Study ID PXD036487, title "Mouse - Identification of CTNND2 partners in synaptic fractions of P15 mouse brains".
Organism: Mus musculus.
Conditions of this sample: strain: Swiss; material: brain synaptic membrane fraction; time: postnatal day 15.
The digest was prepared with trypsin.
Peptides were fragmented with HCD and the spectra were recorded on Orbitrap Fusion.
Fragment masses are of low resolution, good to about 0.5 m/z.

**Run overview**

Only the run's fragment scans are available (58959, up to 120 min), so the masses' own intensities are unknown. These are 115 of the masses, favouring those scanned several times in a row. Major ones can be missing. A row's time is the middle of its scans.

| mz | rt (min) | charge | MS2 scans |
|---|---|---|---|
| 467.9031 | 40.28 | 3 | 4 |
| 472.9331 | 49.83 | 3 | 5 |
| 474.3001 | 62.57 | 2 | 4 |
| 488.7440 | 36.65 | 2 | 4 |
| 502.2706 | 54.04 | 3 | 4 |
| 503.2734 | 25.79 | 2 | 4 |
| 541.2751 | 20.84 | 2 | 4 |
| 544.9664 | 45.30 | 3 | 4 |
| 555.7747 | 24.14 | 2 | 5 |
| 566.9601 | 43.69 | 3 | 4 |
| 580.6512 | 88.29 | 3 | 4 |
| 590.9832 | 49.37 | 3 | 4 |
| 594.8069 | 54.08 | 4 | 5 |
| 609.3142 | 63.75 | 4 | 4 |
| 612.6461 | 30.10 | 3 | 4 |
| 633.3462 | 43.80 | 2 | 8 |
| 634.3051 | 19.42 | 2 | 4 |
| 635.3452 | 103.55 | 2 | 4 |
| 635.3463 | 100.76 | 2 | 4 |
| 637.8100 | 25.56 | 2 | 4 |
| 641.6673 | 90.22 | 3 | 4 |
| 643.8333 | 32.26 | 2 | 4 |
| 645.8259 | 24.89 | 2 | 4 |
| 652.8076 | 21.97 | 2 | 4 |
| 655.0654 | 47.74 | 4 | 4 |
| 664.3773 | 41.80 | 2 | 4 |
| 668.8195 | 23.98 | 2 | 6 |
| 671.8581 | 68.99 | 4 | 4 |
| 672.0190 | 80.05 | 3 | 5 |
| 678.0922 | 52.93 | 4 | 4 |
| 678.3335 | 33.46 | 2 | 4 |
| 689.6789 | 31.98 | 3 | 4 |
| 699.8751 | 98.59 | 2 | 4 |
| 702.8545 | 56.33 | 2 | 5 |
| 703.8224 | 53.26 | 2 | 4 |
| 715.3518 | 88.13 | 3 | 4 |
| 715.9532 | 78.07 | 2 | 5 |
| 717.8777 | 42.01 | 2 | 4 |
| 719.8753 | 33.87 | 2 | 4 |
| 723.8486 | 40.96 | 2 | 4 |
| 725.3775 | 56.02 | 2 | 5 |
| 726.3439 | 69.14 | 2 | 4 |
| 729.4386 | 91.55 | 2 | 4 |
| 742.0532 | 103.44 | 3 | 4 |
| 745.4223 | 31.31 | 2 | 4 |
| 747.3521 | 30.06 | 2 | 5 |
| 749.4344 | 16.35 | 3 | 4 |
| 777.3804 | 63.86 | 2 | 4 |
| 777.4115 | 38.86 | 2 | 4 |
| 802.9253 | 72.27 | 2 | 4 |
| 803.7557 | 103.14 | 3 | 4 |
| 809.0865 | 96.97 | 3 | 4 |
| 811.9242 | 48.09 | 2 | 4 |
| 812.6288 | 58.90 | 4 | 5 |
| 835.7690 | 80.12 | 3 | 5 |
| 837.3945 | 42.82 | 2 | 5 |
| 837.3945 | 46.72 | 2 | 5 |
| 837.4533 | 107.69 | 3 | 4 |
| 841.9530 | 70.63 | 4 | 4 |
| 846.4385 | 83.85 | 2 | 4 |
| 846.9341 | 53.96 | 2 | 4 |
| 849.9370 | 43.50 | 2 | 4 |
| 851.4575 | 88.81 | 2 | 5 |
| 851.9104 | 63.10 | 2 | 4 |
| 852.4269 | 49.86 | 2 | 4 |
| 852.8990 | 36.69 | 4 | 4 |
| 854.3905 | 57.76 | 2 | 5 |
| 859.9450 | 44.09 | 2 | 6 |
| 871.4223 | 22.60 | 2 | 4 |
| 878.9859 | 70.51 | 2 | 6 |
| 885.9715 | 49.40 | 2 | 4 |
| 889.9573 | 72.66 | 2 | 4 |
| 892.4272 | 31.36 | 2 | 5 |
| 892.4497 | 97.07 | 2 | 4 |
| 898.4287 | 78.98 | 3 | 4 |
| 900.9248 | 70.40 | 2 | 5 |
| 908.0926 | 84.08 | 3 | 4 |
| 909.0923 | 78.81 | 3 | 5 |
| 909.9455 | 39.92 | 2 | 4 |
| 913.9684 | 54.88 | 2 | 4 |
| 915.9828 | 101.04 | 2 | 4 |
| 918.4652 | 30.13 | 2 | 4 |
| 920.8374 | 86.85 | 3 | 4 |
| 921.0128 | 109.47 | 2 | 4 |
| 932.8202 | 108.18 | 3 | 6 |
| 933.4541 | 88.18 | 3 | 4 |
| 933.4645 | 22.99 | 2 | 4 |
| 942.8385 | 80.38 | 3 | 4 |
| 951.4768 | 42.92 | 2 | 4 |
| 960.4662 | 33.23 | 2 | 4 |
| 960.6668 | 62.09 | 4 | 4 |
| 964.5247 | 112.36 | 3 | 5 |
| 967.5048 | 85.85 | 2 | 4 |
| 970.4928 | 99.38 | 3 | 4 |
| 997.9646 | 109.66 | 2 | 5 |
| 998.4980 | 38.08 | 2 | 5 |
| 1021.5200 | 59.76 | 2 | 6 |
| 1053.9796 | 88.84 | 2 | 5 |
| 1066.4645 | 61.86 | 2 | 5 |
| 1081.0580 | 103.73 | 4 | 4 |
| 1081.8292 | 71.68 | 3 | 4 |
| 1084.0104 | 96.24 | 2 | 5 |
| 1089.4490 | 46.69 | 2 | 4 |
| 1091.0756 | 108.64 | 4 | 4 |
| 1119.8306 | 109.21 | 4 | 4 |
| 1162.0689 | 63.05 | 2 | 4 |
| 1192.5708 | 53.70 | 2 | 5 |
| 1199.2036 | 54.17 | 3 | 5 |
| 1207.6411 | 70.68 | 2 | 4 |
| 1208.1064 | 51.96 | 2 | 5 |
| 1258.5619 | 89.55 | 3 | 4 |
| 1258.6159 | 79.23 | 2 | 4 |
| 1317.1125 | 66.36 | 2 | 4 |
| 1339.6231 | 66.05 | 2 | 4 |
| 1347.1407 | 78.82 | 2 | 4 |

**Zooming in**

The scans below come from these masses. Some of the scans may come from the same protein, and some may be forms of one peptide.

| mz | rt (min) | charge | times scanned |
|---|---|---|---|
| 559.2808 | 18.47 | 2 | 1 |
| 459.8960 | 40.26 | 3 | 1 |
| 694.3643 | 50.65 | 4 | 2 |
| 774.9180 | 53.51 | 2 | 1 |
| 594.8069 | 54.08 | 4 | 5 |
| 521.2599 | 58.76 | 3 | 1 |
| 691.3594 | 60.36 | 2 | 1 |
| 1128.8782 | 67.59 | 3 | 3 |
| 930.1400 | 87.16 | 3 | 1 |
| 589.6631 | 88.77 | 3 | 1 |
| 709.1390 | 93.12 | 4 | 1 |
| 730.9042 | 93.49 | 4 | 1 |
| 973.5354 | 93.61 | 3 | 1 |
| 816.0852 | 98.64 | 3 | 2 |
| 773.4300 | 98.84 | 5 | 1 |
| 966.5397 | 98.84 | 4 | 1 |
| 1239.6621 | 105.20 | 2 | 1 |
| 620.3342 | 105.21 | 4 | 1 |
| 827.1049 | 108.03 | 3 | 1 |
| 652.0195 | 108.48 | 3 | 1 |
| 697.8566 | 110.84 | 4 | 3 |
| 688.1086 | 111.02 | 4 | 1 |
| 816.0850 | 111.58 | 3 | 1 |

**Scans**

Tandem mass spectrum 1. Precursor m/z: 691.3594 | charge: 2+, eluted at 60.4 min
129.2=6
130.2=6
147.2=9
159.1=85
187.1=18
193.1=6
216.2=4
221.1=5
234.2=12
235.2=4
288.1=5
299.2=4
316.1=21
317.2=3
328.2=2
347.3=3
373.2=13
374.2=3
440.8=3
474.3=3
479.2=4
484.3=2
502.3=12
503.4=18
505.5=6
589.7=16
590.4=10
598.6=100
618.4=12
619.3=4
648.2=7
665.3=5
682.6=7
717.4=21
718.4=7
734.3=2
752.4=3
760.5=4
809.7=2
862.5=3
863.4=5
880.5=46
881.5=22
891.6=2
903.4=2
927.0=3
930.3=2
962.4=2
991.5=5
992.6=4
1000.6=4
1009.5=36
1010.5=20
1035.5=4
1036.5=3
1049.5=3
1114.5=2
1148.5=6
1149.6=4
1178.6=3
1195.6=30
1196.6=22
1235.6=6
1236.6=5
Ion assignments: 147.2 is y1 +K; 234.2 is y2 +S; 347.3 is y3 +L; 503.4 is y4 +R; 618.4 is y5 +D; 717.4 is y6 +V; 880.5 is y7 +Y; 440.8 is y7²⁺; 1009.5 is y8 +E; 1195.6 is y9 +W; 598.6 is y9²⁺; 187.1 is b2 +SV; 373.2 is b3 +W; 502.3 is b4 +E; 665.3 is b5 +Y; 1035.5 is b8 +VDR; 1148.5 is b9 +L; 1235.6 is b10 +S; 129.2 is y1-H2O; 130.2 is y1-NH3; 216.2 is y2-H2O; 862.5 is y7-H2O; 863.4 is y7-NH3; 991.5 is y8-H2O; 1178.6 is y9-NH3; 484.3 is b4-H2O; 474.3 is a4; 374.2 is b3+i; 619.3 is y5+i; 718.4 is y6+i; 881.5 is y7+i; 1010.5 is y8+i; 1036.5 is b8+i; 1149.6 is b9+i; 1196.6 is y9+i; 1236.6 is b10+i
Match: SVWEYVDRLSK
Match confidence: 0.99
From: Myotubularin-related protein 5 (Sbf1, Q6ZPE2)

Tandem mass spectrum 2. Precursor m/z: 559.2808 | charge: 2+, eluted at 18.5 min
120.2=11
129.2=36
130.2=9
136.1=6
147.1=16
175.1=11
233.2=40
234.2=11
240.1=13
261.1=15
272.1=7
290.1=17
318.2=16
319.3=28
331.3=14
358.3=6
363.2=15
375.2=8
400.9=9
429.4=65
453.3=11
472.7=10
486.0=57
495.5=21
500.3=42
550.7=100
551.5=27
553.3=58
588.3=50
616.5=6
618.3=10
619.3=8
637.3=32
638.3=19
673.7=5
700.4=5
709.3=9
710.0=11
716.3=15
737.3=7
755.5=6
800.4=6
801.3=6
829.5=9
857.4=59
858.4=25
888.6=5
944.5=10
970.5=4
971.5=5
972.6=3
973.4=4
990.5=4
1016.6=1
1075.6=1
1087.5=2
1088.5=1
Ion assignments: 175.1 is y1 +R; 363.2 is y3 +TS; 500.3 is y4 +H; 637.3 is y5 +H; 319.3 is y5²⁺; 800.4 is y6 +Y; 400.9 is y6²⁺; 857.4 is y7 +G; 429.4 is y7²⁺; 970.5 is y8 +L; 486.0 is y8²⁺; 261.1 is b2 +FL; 318.2 is b3 +G; 618.3 is b5 +YH; 755.5 is b6 +H; 737.3 is b6-H2O; 233.2 is a2; 290.1 is a3; 550.7 is precursor-H2O²⁺; 136.1 is imm. Y; 858.4 is y7+i
Match: FLGYHHTSR
Match confidence: 0.99
From: Myotubularin-related protein 5 (Sbf1, Q6ZPE2)

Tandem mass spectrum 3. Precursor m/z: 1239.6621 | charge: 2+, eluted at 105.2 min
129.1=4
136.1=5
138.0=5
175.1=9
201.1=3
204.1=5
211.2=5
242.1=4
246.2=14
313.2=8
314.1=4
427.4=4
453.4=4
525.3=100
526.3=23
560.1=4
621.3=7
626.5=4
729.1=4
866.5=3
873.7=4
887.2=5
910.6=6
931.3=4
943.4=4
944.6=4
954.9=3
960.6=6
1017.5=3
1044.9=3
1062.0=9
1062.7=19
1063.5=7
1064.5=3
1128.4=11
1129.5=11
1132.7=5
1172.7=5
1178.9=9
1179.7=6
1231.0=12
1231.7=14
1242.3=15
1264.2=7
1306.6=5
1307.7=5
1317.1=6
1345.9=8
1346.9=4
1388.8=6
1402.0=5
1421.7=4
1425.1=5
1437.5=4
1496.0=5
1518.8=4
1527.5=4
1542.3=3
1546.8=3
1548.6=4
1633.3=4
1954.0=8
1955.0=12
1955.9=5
Ion assignments: 175.1 is y1 +R; 246.2 is y2 +A; 621.3 is y5 +VFE; 960.6 is y8 +PIE; 1172.7 is y10 +LV; 1954.0 is y16; 313.2 is b3 +GVR; 525.3 is b5 +PD; 1306.6 is b11; 1518.8 is b13 +LV; 129.1 is a2; 1231.0 is precursor-H2O²⁺; 526.3 is b5+i; 1307.7 is b11+i
Match: GVRPDPLQQWELVPIEVFEAR
Match confidence: 0.90
From: Myotubularin-related protein 5 (Sbf1, Q6ZPE2)

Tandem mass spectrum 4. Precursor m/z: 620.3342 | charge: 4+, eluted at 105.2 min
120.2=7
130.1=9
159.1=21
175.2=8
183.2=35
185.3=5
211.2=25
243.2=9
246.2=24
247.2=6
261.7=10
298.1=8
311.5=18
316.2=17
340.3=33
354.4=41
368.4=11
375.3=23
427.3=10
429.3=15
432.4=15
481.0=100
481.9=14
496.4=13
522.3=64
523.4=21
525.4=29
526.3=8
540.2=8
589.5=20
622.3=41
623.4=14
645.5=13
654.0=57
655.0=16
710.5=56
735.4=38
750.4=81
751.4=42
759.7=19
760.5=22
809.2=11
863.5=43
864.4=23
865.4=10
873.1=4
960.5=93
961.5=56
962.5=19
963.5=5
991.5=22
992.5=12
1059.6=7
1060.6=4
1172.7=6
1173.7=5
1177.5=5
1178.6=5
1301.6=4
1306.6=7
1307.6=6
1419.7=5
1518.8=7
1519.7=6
The same neutral mass as scan 3, in a different charge state and at about the same time. Shared peaks include scan 3's b5, b11, b13, y1, y2, y8 and y10.
Ion assignments: 175.2 is y1 +R; 246.2 is y2 +A; 375.3 is y3 +E; 522.3 is y4 +F; 261.7 is y4²⁺; 750.4 is y6 +EV; 960.5 is y8 +PI; 481.0 is y8²⁺; 1059.6 is y9 +V; 1172.7 is y10 +L; 1301.6 is y11 +E; 525.4 is b5; 622.3 is b6 +P; 735.4 is b7 +L; 368.4 is b7²⁺; 991.5 is b9 +QQ; 496.4 is b9²⁺; 1177.5 is b10 +W; 589.5 is b10²⁺; 1306.6 is b11 +E; 654.0 is b11²⁺; 1419.7 is b12 +L; 710.5 is b12²⁺; 1518.8 is b13 +V; 759.7 is b13²⁺; 311.5 is b6²⁺ or y5²⁺; 432.4 is b8²⁺ or y7²⁺; 863.5 is y7 or b8; 120.2 is imm. F; 159.1 is imm. W; 523.4 is y4+i; 526.3 is b5+i; 623.4 is b6+i; 751.4 is y6+i; 961.5 is y8+i; 992.5 is b9+i; 1060.6 is y9+i; 1173.7 is y10+i; 1178.6 is b10+i; 1307.6 is b11+i; 1519.7 is b13+i
Match: GVRPDPLQQWELVPIEVFEAR
Match confidence: 0.99
From: Myotubularin-related protein 5 (Sbf1, Q6ZPE2)

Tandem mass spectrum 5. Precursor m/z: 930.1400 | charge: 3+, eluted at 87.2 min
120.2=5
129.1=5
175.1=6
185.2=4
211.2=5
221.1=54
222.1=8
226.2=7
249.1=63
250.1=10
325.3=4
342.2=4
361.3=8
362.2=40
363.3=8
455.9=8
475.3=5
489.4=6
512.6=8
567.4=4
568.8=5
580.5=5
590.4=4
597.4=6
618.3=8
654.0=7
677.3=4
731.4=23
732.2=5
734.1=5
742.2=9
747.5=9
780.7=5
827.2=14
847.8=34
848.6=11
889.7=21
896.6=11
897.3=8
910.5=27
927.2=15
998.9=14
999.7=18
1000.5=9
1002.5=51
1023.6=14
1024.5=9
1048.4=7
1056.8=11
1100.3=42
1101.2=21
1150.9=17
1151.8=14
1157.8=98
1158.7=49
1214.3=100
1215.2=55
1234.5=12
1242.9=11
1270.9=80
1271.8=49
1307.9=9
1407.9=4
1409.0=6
Ion assignments: 175.1 is y1 +R; 361.3 is y3 +GE; 489.4 is y4 +K; 618.3 is y5 +E; 747.5 is y6 +E; 910.5 is y7 +Y; 455.9 is y7²⁺; 1023.6 is y8 +L; 512.6 is y8²⁺; 568.8 is y9²⁺ +L; 597.4 is y10²⁺ +G; 654.0 is y11²⁺ +L; 998.9 is y16²⁺; 1056.8 is y17²⁺ +D; 1100.3 is y18²⁺ +S; 1157.8 is y19²⁺ +D; 1214.3 is y20²⁺ +L; 1270.9 is y21²⁺ +L; 847.8 is y21³⁺; 896.6 is y22³⁺ +F; 249.1 is b2 +TF; 362.2 is b3 +L; 475.3 is b4 +L; 590.4 is b5 +D; 742.2 is b12²⁺; 827.2 is b14²⁺ +LG; 1150.9 is b19²⁺; 1242.9 is b21²⁺ +KG; 1307.9 is b22²⁺ +E; 221.1 is a2; 1234.5 is b21-H2O²⁺ or b21-NH3²⁺; 120.2 is imm. F; 363.3 is b3+i; 1024.5 is y8+i
Match: TFLLDSDYERIELGLLYEEKGER
Match confidence: 0.99
From: Myotubularin-related protein 5 (Sbf1, Q6ZPE2)

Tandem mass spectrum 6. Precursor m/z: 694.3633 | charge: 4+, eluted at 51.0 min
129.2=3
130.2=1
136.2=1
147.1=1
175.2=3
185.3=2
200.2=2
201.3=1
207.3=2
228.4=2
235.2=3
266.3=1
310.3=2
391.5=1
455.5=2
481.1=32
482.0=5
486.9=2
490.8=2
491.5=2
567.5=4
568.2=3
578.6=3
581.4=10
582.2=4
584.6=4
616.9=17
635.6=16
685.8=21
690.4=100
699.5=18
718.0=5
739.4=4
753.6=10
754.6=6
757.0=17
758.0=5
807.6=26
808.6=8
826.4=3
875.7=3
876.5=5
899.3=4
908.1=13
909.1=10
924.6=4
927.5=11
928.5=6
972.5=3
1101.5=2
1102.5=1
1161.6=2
Ion assignments: 175.2 is y1 +R; 481.1 is y8²⁺; 635.6 is y11²⁺ +PPD; 699.5 is y13²⁺ +GA; 757.0 is y14²⁺ +N(+0.98); 807.6 is y15²⁺ +T; 584.6 is y16³⁺ +H; 924.6 is y17²⁺ +P; 616.9 is y17³⁺; 739.4 is b7; 826.4 is b8 +S; 927.5 is b9 +T; 581.4 is b11²⁺ +PH; 718.0 is b14²⁺ +TN(+0.98)G; 753.6 is b15²⁺ +A; 567.5 is b17³⁺ +PP; 908.1 is b18²⁺ +D; 928.5 is b9+i
Match: LAGRDLLSTPHTN(+0.98)GAPPDSGFLRPQR
Match confidence: 0.95
From: Myotubularin-related protein 5 (Sbf1, Q6ZPE2)

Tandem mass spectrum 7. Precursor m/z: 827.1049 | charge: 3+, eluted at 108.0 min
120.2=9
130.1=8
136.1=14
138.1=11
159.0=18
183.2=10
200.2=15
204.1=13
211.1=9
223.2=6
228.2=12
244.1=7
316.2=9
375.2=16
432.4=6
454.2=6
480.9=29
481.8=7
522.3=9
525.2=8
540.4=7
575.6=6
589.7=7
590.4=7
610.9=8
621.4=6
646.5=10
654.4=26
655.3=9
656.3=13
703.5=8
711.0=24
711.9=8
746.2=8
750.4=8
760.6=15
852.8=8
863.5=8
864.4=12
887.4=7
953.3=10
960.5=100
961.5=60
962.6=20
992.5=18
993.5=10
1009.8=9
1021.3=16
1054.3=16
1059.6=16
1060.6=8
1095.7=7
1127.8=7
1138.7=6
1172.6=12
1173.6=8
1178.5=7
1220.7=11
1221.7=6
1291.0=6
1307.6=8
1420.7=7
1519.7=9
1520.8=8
Against scan 3, the neutral mass is about 0.98 Da heavier. The peaks in common include that scan's b5, y5, y8 and y10.
Ion assignments: 375.2 is y3 +EAR; 522.3 is y4 +F; 621.4 is y5 +V; 750.4 is y6 +E; 863.5 is y7 +I; 432.4 is y7²⁺; 960.5 is y8 +P; 480.9 is y8²⁺; 1059.6 is y9 +V; 1172.6 is y10 +L; 525.2 is b5; 864.4 is b8 +PLQ(+0.98); 992.5 is b9 +Q; 1178.5 is b10 +W; 589.7 is b10²⁺; 1307.6 is b11 +E; 654.4 is b11²⁺; 1420.7 is b12 +L; 711.0 is b12²⁺; 1519.7 is b13 +V; 760.6 is b13²⁺; 228.2 is y2-H2O; 159.0 is imm. W; 961.5 is y8+i; 993.5 is b9+i; 1060.6 is y9+i; 1173.6 is y10+i; 1520.8 is b13+i
Match: GVRPDPLQ(+0.98)QWELVPIEVFEAR
Match confidence: 0.85
Next best: GVRPDPLQQ(+0.98)WELVPIEVFEAR, probability 0.10
The doubt is over which residue is modified.
From: Myotubularin-related protein 5 (Sbf1, Q6ZPE2)

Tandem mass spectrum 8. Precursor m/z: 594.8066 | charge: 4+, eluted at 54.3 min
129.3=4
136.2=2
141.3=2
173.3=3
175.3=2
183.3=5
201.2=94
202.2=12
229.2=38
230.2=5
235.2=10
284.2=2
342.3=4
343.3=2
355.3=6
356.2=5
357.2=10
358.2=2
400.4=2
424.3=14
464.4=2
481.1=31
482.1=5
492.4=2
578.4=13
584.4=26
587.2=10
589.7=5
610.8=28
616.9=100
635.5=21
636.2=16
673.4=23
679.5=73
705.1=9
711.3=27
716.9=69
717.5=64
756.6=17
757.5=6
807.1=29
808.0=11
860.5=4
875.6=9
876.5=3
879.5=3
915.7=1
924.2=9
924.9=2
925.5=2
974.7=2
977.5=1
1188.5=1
Compared with scan 6, the neutral mass is about 398.23 Da lighter. Shared peaks include scan 6's y1, y8²⁺, y11²⁺, y14²⁺, y16³⁺ and y17²⁺.
Ion assignments: 175.3 is y1 +R; 481.1 is y8²⁺; 587.2 is y10²⁺ +PD; 635.5 is y11²⁺ +P; 756.6 is y14²⁺ +NGA; 807.1 is y15²⁺ +T; 875.6 is y16²⁺ +H; 584.4 is y16³⁺; 924.2 is y17²⁺ +P; 716.9 is y20³⁺ +LST; 229.2 is b2 +DL; 342.3 is b3 +L; 201.2 is a2; 424.3 is y11³⁺ or b8-H2O²⁺
Match: DLLSTPHTNGAPPDSGFLRPQR
Match confidence: 0.99
From: Myotubularin-related protein 5 (Sbf1, Q6ZPE2)

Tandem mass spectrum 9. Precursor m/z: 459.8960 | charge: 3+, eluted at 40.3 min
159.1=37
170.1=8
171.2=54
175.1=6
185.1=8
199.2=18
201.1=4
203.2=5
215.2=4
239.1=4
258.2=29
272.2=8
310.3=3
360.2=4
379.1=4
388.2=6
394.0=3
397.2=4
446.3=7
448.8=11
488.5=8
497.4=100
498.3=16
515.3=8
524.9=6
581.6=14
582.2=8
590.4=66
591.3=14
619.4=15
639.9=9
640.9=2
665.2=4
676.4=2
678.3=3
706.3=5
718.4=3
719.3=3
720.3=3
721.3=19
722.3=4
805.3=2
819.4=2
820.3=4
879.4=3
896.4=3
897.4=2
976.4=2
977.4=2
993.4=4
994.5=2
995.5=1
Ion assignments: 175.1 is y1 +R; 272.2 is y2 +P; 515.3 is y4 +SR; 258.2 is y4²⁺; 397.2 is y6²⁺ +YD; 896.4 is y7 +C; 448.8 is y7²⁺; 993.4 is y8 +P; 497.4 is y8²⁺; 590.4 is y9²⁺ +W; 639.9 is y10²⁺ +V; 199.2 is b2 +VV; 879.4 is y7-NH3; 976.4 is y8-NH3; 171.2 is a2; 581.6 is y9-H2O²⁺ or y9-NH3²⁺; 159.1 is imm. W; 897.4 is y7+i; 994.5 is y8+i
Match: VVWPCYDSRPR
Match confidence: 0.99
From: Myotubularin-related protein 5 (Sbf1, Q6ZPE2)

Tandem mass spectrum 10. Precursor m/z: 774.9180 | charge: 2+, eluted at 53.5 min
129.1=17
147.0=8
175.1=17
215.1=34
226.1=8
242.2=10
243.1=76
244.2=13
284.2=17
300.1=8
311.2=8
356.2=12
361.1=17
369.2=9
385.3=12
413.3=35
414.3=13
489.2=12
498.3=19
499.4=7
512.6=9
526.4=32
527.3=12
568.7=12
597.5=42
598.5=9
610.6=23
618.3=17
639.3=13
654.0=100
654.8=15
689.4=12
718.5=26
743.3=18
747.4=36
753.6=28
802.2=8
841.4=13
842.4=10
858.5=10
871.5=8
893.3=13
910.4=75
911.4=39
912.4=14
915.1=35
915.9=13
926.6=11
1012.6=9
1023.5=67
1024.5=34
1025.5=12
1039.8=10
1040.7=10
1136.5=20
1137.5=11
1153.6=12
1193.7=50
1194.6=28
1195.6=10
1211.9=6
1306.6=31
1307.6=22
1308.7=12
Relative to scan 5, this peptide measures about 1239.58 Da lighter. The peaks in common include that scan's y3, y4, y5, y6, y7, y8, y10²⁺ and y11²⁺.
Ion assignments: 175.1 is y1 +R; 361.1 is y3 +GE; 489.2 is y4 +K; 618.3 is y5 +E; 747.4 is y6 +E; 910.4 is y7 +Y; 1023.5 is y8 +L; 1136.5 is y9 +L; 1193.7 is y10 +G; 597.5 is y10²⁺; 1306.6 is y11 +L; 654.0 is y11²⁺; 718.5 is y12²⁺ +E; 243.1 is b2 +IE; 356.2 is b3 +L; 413.3 is b4 +G; 526.4 is b5 +L; 639.3 is b6 +L; 215.1 is a2; 385.3 is a4; 498.3 is a5; 414.3 is b4+i; 527.3 is b5+i; 911.4 is y7+i; 1024.5 is y8+i; 1137.5 is y9+i; 1194.6 is y10+i; 1307.6 is y11+i
Match: IELGLLYEEKGER
Match confidence: 0.99
From: Myotubularin-related protein 5 (Sbf1, Q6ZPE2)

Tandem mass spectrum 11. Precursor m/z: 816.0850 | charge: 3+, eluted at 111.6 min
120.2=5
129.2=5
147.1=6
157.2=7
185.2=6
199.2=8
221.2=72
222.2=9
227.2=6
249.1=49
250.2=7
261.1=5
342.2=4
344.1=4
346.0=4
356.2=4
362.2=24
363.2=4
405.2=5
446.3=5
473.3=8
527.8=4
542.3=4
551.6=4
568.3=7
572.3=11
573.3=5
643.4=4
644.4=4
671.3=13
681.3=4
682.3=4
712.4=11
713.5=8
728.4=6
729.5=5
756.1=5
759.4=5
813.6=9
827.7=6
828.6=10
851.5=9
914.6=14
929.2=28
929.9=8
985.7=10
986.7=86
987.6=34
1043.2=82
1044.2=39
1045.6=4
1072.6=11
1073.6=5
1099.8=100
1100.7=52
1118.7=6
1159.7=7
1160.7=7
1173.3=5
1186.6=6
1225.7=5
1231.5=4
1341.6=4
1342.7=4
Compared with scan 5, the neutral mass is about 342.16 Da lighter. Recurring here: scan 5's b2 and b3. Shifted by that mass, divided by the ion's charge: scan 5's y4 to 147.1 (y1 here), y6 to 405.2 (y3 here), y7 to 568.3 (y4 here), y8 to 681.3 (y5 here), y18²⁺ to 929.2 (y15²⁺ here).
Ion assignments: 147.1 is y1 +K; 405.2 is y3 +EE; 568.3 is y4 +Y; 681.3 is y5 +L; 851.5 is y7 +GL; 929.2 is y15²⁺; 986.7 is y16²⁺ +D; 1043.2 is y17²⁺ +L; 1099.8 is y18²⁺ +L; 1173.3 is y19²⁺ +F; 249.1 is b2 +TF; 362.2 is b3 +L; 344.1 is b3-H2O; 572.3 is b5-H2O; 221.2 is a2; 120.2 is imm. F; 363.2 is b3+i; 573.3 is b5-H2O+i
Match: TFLLDSDYERIELGLLYEEK
Match confidence: 0.99
From: Myotubularin-related protein 5 (Sbf1, Q6ZPE2)

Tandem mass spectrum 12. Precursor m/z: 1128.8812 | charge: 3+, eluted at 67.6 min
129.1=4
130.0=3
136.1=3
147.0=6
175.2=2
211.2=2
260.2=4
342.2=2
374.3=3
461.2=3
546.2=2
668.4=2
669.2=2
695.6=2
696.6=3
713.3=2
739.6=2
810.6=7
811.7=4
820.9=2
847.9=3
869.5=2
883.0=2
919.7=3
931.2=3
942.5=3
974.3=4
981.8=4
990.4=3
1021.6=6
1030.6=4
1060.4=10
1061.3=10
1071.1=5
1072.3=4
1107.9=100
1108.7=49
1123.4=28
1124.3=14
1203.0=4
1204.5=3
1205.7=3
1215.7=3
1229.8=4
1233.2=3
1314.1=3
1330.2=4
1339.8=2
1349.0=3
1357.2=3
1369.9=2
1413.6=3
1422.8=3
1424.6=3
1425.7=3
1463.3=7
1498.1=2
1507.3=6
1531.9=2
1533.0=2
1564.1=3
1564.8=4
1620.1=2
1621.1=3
Ion assignments: 147.0 is y1 +K; 260.2 is y2 +L; 374.3 is y3 +N; 461.2 is y4 +S; 1021.6 is y9; 695.6 is y12²⁺ +VLR; 810.6 is y14²⁺ +TE; 1424.6 is b11; 1061.3 is a8; 136.1 is imm. Y; 1425.7 is b11+i
Match: RTPM(+15.99)FYNYTYAPEDTEVLRPYSNVSNLK
Match confidence: 0.90
From: Myotubularin-related protein 5 (Sbf1, Q6ZPE2)

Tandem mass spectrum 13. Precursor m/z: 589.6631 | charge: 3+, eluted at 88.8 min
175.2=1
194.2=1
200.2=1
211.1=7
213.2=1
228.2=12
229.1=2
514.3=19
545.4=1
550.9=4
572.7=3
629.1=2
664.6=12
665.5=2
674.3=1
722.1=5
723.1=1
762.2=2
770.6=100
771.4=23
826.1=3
Ion assignments: 572.7 is y9²⁺; 664.6 is y11²⁺ +AI; 722.1 is y12²⁺ +D; 770.6 is y13²⁺ +P; 514.3 is y13³⁺; 228.2 is b2 +VQ; 211.1 is b2-NH3
Match: VQPDAISRLLEELQR
Match confidence: 0.99
From: Myotubularin-related protein 5 (Sbf1, Q6ZPE2)

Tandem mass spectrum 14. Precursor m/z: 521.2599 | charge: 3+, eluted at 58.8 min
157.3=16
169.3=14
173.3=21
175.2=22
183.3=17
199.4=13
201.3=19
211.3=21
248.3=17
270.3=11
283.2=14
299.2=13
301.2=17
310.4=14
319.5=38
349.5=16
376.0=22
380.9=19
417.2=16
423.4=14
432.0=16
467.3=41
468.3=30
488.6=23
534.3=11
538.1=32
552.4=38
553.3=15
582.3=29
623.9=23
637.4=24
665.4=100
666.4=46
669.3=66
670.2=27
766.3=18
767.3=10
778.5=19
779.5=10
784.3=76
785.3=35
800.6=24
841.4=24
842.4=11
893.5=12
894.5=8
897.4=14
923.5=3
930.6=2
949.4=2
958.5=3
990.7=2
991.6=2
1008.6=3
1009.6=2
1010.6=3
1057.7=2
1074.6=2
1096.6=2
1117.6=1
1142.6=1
Ion assignments: 175.2 is y1 +R; 467.3 is y3 +YE; 582.3 is y4 +D; 669.3 is y5 +S; 784.3 is y6 +D; 897.4 is y7 +L; 1010.6 is y8 +L; 552.4 is b4; 665.4 is b5 +L; 778.5 is b6 +L; 893.5 is b7 +D; 766.3 is y6-H2O; 534.3 is b4-H2O; 380.9 is b6-H2O²⁺; 637.4 is a5; 553.3 is b4+i; 666.4 is b5+i; 670.2 is y5+i; 767.3 is y6-H2O+i; 779.5 is b6+i; 785.3 is y6+i; 894.5 is b7+i
Match: FRTFLLDSDYER
Match confidence: 0.99
From: Myotubularin-related protein 5 (Sbf1, Q6ZPE2)

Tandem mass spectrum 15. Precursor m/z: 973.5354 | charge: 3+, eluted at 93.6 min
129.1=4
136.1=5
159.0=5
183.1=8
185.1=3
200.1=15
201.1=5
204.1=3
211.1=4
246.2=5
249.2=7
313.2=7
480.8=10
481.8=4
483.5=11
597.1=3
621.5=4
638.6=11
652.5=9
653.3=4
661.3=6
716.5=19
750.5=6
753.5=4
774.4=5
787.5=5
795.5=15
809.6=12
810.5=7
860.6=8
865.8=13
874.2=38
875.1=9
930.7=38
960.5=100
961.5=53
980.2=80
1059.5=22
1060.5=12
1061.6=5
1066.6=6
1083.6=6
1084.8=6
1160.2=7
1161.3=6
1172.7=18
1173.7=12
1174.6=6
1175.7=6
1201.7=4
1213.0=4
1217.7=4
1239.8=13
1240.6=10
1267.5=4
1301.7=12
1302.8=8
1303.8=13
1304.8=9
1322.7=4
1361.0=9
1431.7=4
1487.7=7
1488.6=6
Against scan 3, this peptide measures about 440.27 Da heavier. Recurring here: scan 3's y2, y8 and y10. Shifted by that mass: that scan's b3 to 753.5 (b7 here).
Ion assignments: 246.2 is y2 +AR; 750.5 is y6; 960.5 is y8 +PI; 480.8 is y8²⁺; 1059.5 is y9 +V; 1172.7 is y10 +L; 1301.7 is y11 +E; 1487.7 is y12 +W; 1083.6 is y18²⁺; 1239.8 is y21²⁺ +GVR; 200.1 is b2 +AQ; 313.2 is b3 +L; 753.5 is b7; 483.5 is b9²⁺ +PD; 1175.7 is b11 +PL; 652.5 is b12²⁺ +Q; 1431.7 is b13 +Q; 716.5 is b13²⁺; 809.6 is b14²⁺ +W; 874.2 is b15²⁺ +E; 930.7 is b16²⁺ +L; 980.2 is b17²⁺ +V; 183.1 is b2-NH3; 1303.8 is y22²⁺ or b12; 159.0 is imm. W; 961.5 is y8+i; 1060.5 is y9+i; 1173.7 is y10+i; 1302.8 is y11+i; 1488.6 is y12+i
Match: AQLKGVRPDPLQQWELVPIEVFEAR
Match confidence: 0.99
From: Myotubularin-related protein 5 (Sbf1, Q6ZPE2)

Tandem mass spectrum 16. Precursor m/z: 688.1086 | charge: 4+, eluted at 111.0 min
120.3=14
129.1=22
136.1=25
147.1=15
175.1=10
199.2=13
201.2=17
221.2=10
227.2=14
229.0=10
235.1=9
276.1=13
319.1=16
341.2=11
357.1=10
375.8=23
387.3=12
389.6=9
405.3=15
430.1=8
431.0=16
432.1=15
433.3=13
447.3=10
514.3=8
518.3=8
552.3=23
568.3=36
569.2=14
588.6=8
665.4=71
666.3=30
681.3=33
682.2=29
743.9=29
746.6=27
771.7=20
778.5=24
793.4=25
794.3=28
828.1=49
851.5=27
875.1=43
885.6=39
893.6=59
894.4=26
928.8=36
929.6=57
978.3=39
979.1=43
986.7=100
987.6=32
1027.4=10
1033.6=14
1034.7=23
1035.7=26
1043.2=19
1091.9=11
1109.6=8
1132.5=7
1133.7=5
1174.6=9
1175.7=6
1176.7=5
Relative to scan 11, this peptide measures about 303.17 Da heavier. Shared peaks include that scan's y1, y4, y5, y7, y15²⁺, y16²⁺ and y17²⁺. Moved by the same mass: scan 11's b2 to 552.3 (b4 here), b3 to 665.4 (b5 here).
Ion assignments: 147.1 is y1 +K; 276.1 is y2 +E; 568.3 is y4 +YE; 681.3 is y5 +L; 341.2 is y5²⁺; 851.5 is y7 +GL; 746.6 is y12²⁺; 828.1 is y13²⁺ +Y; 885.6 is y14²⁺ +D; 928.8 is y15²⁺ +S; 986.7 is y16²⁺ +D; 1043.2 is y17²⁺ +L; 552.3 is b4; 665.4 is b5 +L; 778.5 is b6 +L; 447.3 is b7²⁺ +D; 1091.9 is b18²⁺; 129.1 is y1-H2O; 387.3 is b3-H2O or y3-H2O; 405.3 is y3 or b3; 893.6 is b14²⁺ or b7; 136.1 is imm. Y; 569.2 is y4+i; 666.3 is b5+i
Match: FRTFLLDSDYERIELGLLYEEK
Match confidence: 0.99
From: Myotubularin-related protein 5 (Sbf1, Q6ZPE2)

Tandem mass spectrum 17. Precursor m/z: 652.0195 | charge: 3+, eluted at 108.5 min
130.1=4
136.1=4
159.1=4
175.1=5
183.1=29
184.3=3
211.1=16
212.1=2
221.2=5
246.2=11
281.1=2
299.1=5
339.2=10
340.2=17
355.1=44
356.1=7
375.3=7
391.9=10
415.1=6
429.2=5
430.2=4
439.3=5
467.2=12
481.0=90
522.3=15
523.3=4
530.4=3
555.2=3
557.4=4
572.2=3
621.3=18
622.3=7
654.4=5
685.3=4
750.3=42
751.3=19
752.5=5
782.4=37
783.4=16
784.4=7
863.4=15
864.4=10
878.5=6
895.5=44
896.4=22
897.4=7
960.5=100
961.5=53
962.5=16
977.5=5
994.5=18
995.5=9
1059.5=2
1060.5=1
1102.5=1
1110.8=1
Against scan 4, the neutral mass is about 524.27 Da lighter. Shared peaks include scan 4's y1, y2, y3, y4, y6, y8, y8²⁺ and y9. Shifted by that mass, divided by the ion's charge: that scan's b7 to 211.1 (b2 here), b9 to 467.2 (b4 here), b11 to 782.4 (b6 here), b11²⁺ to 391.9 (b6²⁺ here), b12 to 895.5 (b7 here).
Ion assignments: 175.1 is y1 +R; 246.2 is y2 +A; 375.3 is y3 +E; 522.3 is y4 +F; 621.3 is y5 +V; 750.3 is y6 +E; 863.4 is y7 +I; 960.5 is y8 +P; 481.0 is y8²⁺; 1059.5 is y9 +V; 530.4 is y9²⁺; 211.1 is b2 +PL; 339.2 is b3 +Q; 467.2 is b4 +Q; 782.4 is b6 +WE; 391.9 is b6²⁺; 895.5 is b7 +L; 994.5 is b8 +V; 878.5 is b7-NH3; 977.5 is b8-NH3; 183.1 is a2; 439.3 is a4; 159.1 is imm. W; 523.3 is y4+i; 622.3 is y5+i; 751.3 is y6+i; 783.4 is b6+i; 864.4 is y7+i; 896.4 is b7+i; 961.5 is y8+i; 995.5 is b8+i; 1060.5 is y9+i
Match: PLQQWELVPIEVFEAR
Match confidence: 0.99
From: Myotubularin-related protein 5 (Sbf1, Q6ZPE2)

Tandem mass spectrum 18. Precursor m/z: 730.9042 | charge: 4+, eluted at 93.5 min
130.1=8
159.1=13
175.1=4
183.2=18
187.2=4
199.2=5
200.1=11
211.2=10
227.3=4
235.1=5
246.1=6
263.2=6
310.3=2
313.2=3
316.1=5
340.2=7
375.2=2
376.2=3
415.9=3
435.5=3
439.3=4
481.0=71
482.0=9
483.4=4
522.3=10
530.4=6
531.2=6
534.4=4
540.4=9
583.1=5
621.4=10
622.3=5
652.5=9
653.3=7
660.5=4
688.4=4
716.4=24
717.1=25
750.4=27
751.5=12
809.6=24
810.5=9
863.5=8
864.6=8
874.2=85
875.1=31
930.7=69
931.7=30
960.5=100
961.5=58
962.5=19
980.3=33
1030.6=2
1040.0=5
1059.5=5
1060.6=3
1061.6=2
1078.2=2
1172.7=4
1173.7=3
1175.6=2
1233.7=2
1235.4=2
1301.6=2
Ion assignments: 175.1 is y1 +R; 246.1 is y2 +A; 375.2 is y3 +E; 522.3 is y4 +F; 621.4 is y5 +V; 750.4 is y6 +E; 863.5 is y7 +I; 960.5 is y8 +P; 481.0 is y8²⁺; 1059.5 is y9 +V; 530.4 is y9²⁺; 1172.7 is y10 +L; 200.1 is b2 +AQ; 313.2 is b3 +L; 483.4 is b9²⁺; 1175.6 is b11 +PL; 652.5 is b12²⁺ +Q; 716.4 is b13²⁺ +Q; 809.6 is b14²⁺ +W; 540.4 is b14³⁺; 874.2 is b15²⁺ +E; 930.7 is b16²⁺ +L; 980.3 is b17²⁺ +V; 183.2 is b2-NH3; 159.1 is imm. W; 622.3 is y5+i; 751.5 is y6+i; 961.5 is y8+i; 1060.6 is y9+i; 1173.7 is y10+i
Match: AQLKGVRPDPLQQWELVPIEVFEAR as its M+2 isotope
Match confidence: 0.99
From: Myotubularin-related protein 5 (Sbf1, Q6ZPE2)

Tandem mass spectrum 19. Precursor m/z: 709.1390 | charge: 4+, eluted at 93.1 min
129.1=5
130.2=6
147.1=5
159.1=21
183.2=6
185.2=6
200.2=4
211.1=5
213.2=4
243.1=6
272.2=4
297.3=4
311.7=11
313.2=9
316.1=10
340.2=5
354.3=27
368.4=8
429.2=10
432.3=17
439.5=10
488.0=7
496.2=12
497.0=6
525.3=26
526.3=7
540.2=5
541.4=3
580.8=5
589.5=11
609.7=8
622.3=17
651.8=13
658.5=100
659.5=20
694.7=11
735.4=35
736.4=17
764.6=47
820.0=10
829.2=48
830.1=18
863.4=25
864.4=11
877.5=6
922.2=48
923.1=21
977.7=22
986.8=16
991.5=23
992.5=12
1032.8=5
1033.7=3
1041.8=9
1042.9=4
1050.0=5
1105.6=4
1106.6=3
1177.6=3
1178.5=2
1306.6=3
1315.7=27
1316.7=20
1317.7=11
Relative to scan 3, the neutral mass is about 355.22 Da heavier. The peaks in common include scan 3's b3, b5 and b11. Moved by the same mass: scan 3's y8 to 1315.7 (y11 here).
Ion assignments: 147.1 is y1 +K; 877.5 is y7; 439.5 is y7²⁺; 1105.6 is y9 +EV; 1315.7 is y11 +PI; 658.5 is y11²⁺; 764.6 is y13²⁺ +LV; 829.2 is y14²⁺ +E; 922.2 is y15²⁺ +W; 1050.0 is y17²⁺ +QQ; 313.2 is b3 +GVR; 525.3 is b5 +PD; 622.3 is b6 +P; 311.7 is b6²⁺; 735.4 is b7 +L; 368.4 is b7²⁺; 863.4 is b8 +Q; 432.3 is b8²⁺; 991.5 is b9 +Q; 496.2 is b9²⁺; 1177.6 is b10 +W; 589.5 is b10²⁺; 1306.6 is b11 +E; 130.2 is y1-NH3; 820.0 is y14-H2O²⁺; 159.1 is imm. W; 526.3 is b5+i; 736.4 is b7+i; 864.4 is b8+i; 992.5 is b9+i; 1178.5 is b10+i; 1316.7 is y11+i
Match: GVRPDPLQQWELVPIEVFEARQVK
Match confidence: 0.99
From: Myotubularin-related protein 5 (Sbf1, Q6ZPE2)

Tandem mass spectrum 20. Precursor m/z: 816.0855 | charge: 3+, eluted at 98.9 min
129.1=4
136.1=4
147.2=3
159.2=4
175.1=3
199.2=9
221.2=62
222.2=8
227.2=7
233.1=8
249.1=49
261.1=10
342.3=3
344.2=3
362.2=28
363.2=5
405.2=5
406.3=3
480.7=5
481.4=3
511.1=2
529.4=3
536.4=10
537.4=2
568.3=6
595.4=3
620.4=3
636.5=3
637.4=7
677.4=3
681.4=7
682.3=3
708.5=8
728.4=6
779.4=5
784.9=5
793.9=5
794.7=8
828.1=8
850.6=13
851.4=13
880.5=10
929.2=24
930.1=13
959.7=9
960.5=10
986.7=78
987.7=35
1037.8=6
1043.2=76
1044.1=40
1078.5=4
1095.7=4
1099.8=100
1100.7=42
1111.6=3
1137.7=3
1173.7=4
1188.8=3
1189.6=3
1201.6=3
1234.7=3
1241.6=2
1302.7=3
The same precursor as scan 11, but 13 min earlier. Recurring here: that scan's y1, y3, y4, y5, y15²⁺, y16²⁺, y17²⁺ and y18²⁺.
Ion assignments: 147.2 is y1 +K; 405.2 is y3 +EE; 568.3 is y4 +Y; 681.4 is y5 +L; 828.1 is y13²⁺; 929.2 is y15²⁺ +SD; 986.7 is y16²⁺ +D; 1043.2 is y17²⁺ +L; 1099.8 is y18²⁺ +L; 249.1 is b2 +TF; 362.2 is b3 +L; 129.1 is y1-H2O; 344.2 is b3-H2O; 221.2 is a2; 136.1 is imm. Y; 363.2 is b3+i; 682.3 is y5+i
Match: TFLLDSDYERIELGLLYEEK
Match confidence: 0.99
From: Myotubularin-related protein 5 (Sbf1, Q6ZPE2)

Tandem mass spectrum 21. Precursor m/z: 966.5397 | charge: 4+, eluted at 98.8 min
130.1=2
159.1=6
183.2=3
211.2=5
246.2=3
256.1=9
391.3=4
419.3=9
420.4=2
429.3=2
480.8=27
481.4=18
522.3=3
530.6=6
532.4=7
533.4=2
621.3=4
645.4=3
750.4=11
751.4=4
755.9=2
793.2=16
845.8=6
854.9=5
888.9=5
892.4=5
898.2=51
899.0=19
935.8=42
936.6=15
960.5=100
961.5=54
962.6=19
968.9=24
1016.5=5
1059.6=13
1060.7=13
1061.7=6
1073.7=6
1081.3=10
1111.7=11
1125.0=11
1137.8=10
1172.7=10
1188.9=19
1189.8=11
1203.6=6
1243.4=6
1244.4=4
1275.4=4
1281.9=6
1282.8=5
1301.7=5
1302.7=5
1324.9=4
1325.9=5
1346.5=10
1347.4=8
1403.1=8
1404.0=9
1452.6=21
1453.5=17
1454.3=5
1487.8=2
Compared with scan 15, the neutral mass is about 944.55 Da heavier. The peaks in common include that scan's y2, y6, y8, y8²⁺, y9, y10, y11 and y12. Shifted by that mass, divided by the ion's charge: that scan's b12²⁺ to 1125.0 (b21²⁺ here), b13²⁺ to 1188.9 (b22²⁺ here), b14²⁺ to 1281.9 (b23²⁺ here), b15²⁺ to 1346.5 (b24²⁺ here), b16²⁺ to 1403.1 (b25²⁺ here).
Ion assignments: 246.2 is y2 +AR; 522.3 is y4 +FE; 621.3 is y5 +V; 750.4 is y6 +E; 960.5 is y8 +PI; 480.8 is y8²⁺; 1059.6 is y9 +V; 1172.7 is y10 +L; 1301.7 is y11 +E; 1487.8 is y12 +W; 1073.7 is y28³⁺; 1111.7 is y29³⁺ +I; 1203.6 is y31³⁺ +YI; 256.1 is b3 +AAL; 419.3 is b4 +Y; 532.4 is b5 +I; 645.4 is b6 +I; 1016.5 is b10; 898.2 is b17²⁺; 1125.0 is b21²⁺; 1188.9 is b22²⁺ +Q; 793.2 is b22³⁺; 1281.9 is b23²⁺ +W; 1346.5 is b24²⁺ +E; 1403.1 is b25²⁺ +L; 935.8 is b25³⁺; 1452.6 is b26²⁺ +V; 968.9 is b26³⁺; 159.1 is imm. W; 420.4 is b4+i; 533.4 is b5+i; 751.4 is y6+i; 961.5 is y8+i; 1302.7 is y11+i
Match: AALYIIGDKAQLKGVRPDPLQQWELVPIEVFEAR
Match confidence: 0.99
From: Myotubularin-related protein 5 (Sbf1, Q6ZPE2)

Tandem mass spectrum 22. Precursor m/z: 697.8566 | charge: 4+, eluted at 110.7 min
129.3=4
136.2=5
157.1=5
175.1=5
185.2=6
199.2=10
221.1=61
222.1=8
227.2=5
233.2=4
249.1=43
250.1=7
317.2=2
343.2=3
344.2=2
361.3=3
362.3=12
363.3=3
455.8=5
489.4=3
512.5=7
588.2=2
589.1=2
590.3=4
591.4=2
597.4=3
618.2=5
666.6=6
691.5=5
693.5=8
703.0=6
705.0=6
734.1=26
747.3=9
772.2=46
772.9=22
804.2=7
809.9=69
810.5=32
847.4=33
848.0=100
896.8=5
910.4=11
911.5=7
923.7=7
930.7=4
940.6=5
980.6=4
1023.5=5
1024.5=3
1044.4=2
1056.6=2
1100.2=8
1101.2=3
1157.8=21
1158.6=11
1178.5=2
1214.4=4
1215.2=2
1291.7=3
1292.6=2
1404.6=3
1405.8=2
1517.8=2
The same neutral mass as scan 5, in a different charge state, but 24 min later. Shared peaks include that scan's y7, y7²⁺, y8, y8²⁺, y10²⁺, y18²⁺, y19²⁺ and y21³⁺.
Ion assignments: 175.1 is y1 +R; 361.3 is y3 +GE; 489.4 is y4 +K; 618.2 is y5 +E; 747.3 is y6 +E; 910.4 is y7 +Y; 455.8 is y7²⁺; 1023.5 is y8 +L; 512.5 is y8²⁺; 597.4 is y10²⁺ +GL; 1100.2 is y18²⁺; 734.1 is y18³⁺; 1157.8 is y19²⁺ +D; 772.2 is y19³⁺; 809.9 is y20³⁺ +L; 847.4 is y21³⁺ +L; 249.1 is b2 +TF; 362.3 is b3 +L; 590.3 is b5 +LD; 157.1 is y1-H2O; 343.2 is y3-H2O; 221.1 is a2; 693.5 is precursor-H2O⁴⁺; 136.2 is imm. Y; 363.3 is b3+i; 911.5 is y7+i; 1024.5 is y8+i
Match: TFLLDSDYERIELGLLYEEKGER
Match confidence: 0.99
From: Myotubularin-related protein 5 (Sbf1, Q6ZPE2)

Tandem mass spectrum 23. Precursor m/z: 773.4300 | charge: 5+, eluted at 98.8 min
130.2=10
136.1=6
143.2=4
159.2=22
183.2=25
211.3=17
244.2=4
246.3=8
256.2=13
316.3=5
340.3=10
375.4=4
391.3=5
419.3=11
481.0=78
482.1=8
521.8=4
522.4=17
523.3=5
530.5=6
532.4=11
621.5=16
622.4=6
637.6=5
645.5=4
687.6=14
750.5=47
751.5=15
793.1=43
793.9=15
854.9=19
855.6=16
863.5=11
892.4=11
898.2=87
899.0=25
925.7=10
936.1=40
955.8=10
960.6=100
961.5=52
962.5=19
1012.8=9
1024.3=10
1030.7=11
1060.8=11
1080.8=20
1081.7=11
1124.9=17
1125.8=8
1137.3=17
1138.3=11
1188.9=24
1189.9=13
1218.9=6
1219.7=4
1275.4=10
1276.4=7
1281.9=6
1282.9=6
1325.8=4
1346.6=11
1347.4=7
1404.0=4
Same neutral mass as scan 21, at another charge and at about the same time. Recurring here: scan 21's b23²⁺, b24²⁺, y2, y4, y5, y6, y8 and y8²⁺.
Ion assignments: 246.3 is y2 +AR; 375.4 is y3 +E; 522.4 is y4 +F; 621.5 is y5 +V; 750.5 is y6 +E; 863.5 is y7 +I; 960.6 is y8 +P; 481.0 is y8²⁺; 530.5 is y9²⁺ +V; 143.2 is b2 +AA; 256.2 is b3 +L; 419.3 is b4 +Y; 532.4 is b5 +I; 645.5 is b6 +I; 898.2 is b17²⁺; 955.8 is b18²⁺ +D; 637.6 is b18³⁺; 1060.8 is b20²⁺ +PL; 1124.9 is b21²⁺ +Q; 1188.9 is b22²⁺ +Q; 793.1 is b22³⁺; 1281.9 is b23²⁺ +W; 854.9 is b23³⁺; 1346.6 is b24²⁺ +E; 391.3 is a4; 136.1 is imm. Y; 159.2 is imm. W; 523.3 is y4+i; 622.4 is y5+i; 751.5 is y6+i; 961.5 is y8+i
Match: AALYIIGDKAQLKGVRPDPLQQWELVPIEVFEAR
Match confidence: 0.99
From: Myotubularin-related protein 5 (Sbf1, Q6ZPE2)

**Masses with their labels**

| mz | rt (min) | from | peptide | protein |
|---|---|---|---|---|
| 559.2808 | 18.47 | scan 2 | FLGYHHTSR | Sbf1 |
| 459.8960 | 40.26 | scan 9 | VVWPCYDSRPR | Sbf1 |
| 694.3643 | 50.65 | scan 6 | LAGRDLLSTPHTN(+0.98)GAPPDSGFLRPQR | Sbf1 |
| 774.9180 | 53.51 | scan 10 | IELGLLYEEKGER | Sbf1 |
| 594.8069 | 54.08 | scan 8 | DLLSTPHTNGAPPDSGFLRPQR | Sbf1 |
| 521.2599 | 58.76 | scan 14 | FRTFLLDSDYER | Sbf1 |
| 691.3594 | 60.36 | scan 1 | SVWEYVDRLSK | Sbf1 |
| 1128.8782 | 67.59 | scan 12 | RTPM(+15.99)FYNYTYAPEDTEVLRPYSNVSNLK | Sbf1 |
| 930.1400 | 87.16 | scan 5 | TFLLDSDYERIELGLLYEEKGER | Sbf1 |
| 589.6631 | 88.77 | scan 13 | VQPDAISRLLEELQR | Sbf1 |
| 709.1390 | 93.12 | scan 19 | GVRPDPLQQWELVPIEVFEARQVK | Sbf1 |
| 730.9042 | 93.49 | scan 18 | AQLKGVRPDPLQQWELVPIEVFEAR as its M+2 isotope | Sbf1 |
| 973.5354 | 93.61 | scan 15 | AQLKGVRPDPLQQWELVPIEVFEAR | Sbf1 |
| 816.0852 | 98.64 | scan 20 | TFLLDSDYERIELGLLYEEK | Sbf1 |
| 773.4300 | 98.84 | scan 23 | AALYIIGDKAQLKGVRPDPLQQWELVPIEVFEAR | Sbf1 |
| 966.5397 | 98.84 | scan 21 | AALYIIGDKAQLKGVRPDPLQQWELVPIEVFEAR | Sbf1 |
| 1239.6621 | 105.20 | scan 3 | GVRPDPLQQWELVPIEVFEAR | Sbf1 |
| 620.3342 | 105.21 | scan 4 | GVRPDPLQQWELVPIEVFEAR | Sbf1 |
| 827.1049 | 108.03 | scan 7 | GVRPDPLQ(+0.98)QWELVPIEVFEAR (site uncertain) | Sbf1 |
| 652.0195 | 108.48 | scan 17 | PLQQWELVPIEVFEAR | Sbf1 |
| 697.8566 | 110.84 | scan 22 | TFLLDSDYERIELGLLYEEKGER | Sbf1 |
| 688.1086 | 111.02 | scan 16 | FRTFLLDSDYERIELGLLYEEK | Sbf1 |
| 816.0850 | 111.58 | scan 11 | TFLLDSDYERIELGLLYEEK | Sbf1 |

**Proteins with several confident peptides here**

- Scans 1, 2, 3, 4, 5, 6, 7, 8, 9, 10, 11, 12, 13, 14, 15, 16, 17, 18, 19, 20, 21, 22 and 23: 17 peptides of Myotubularin-related protein 5 (Sbf1, Q6ZPE2). These scans cover residues 1298-1360, 1510-1518, 1520-1544, 1552-1590 and 1634-1659 of its 1867 residues.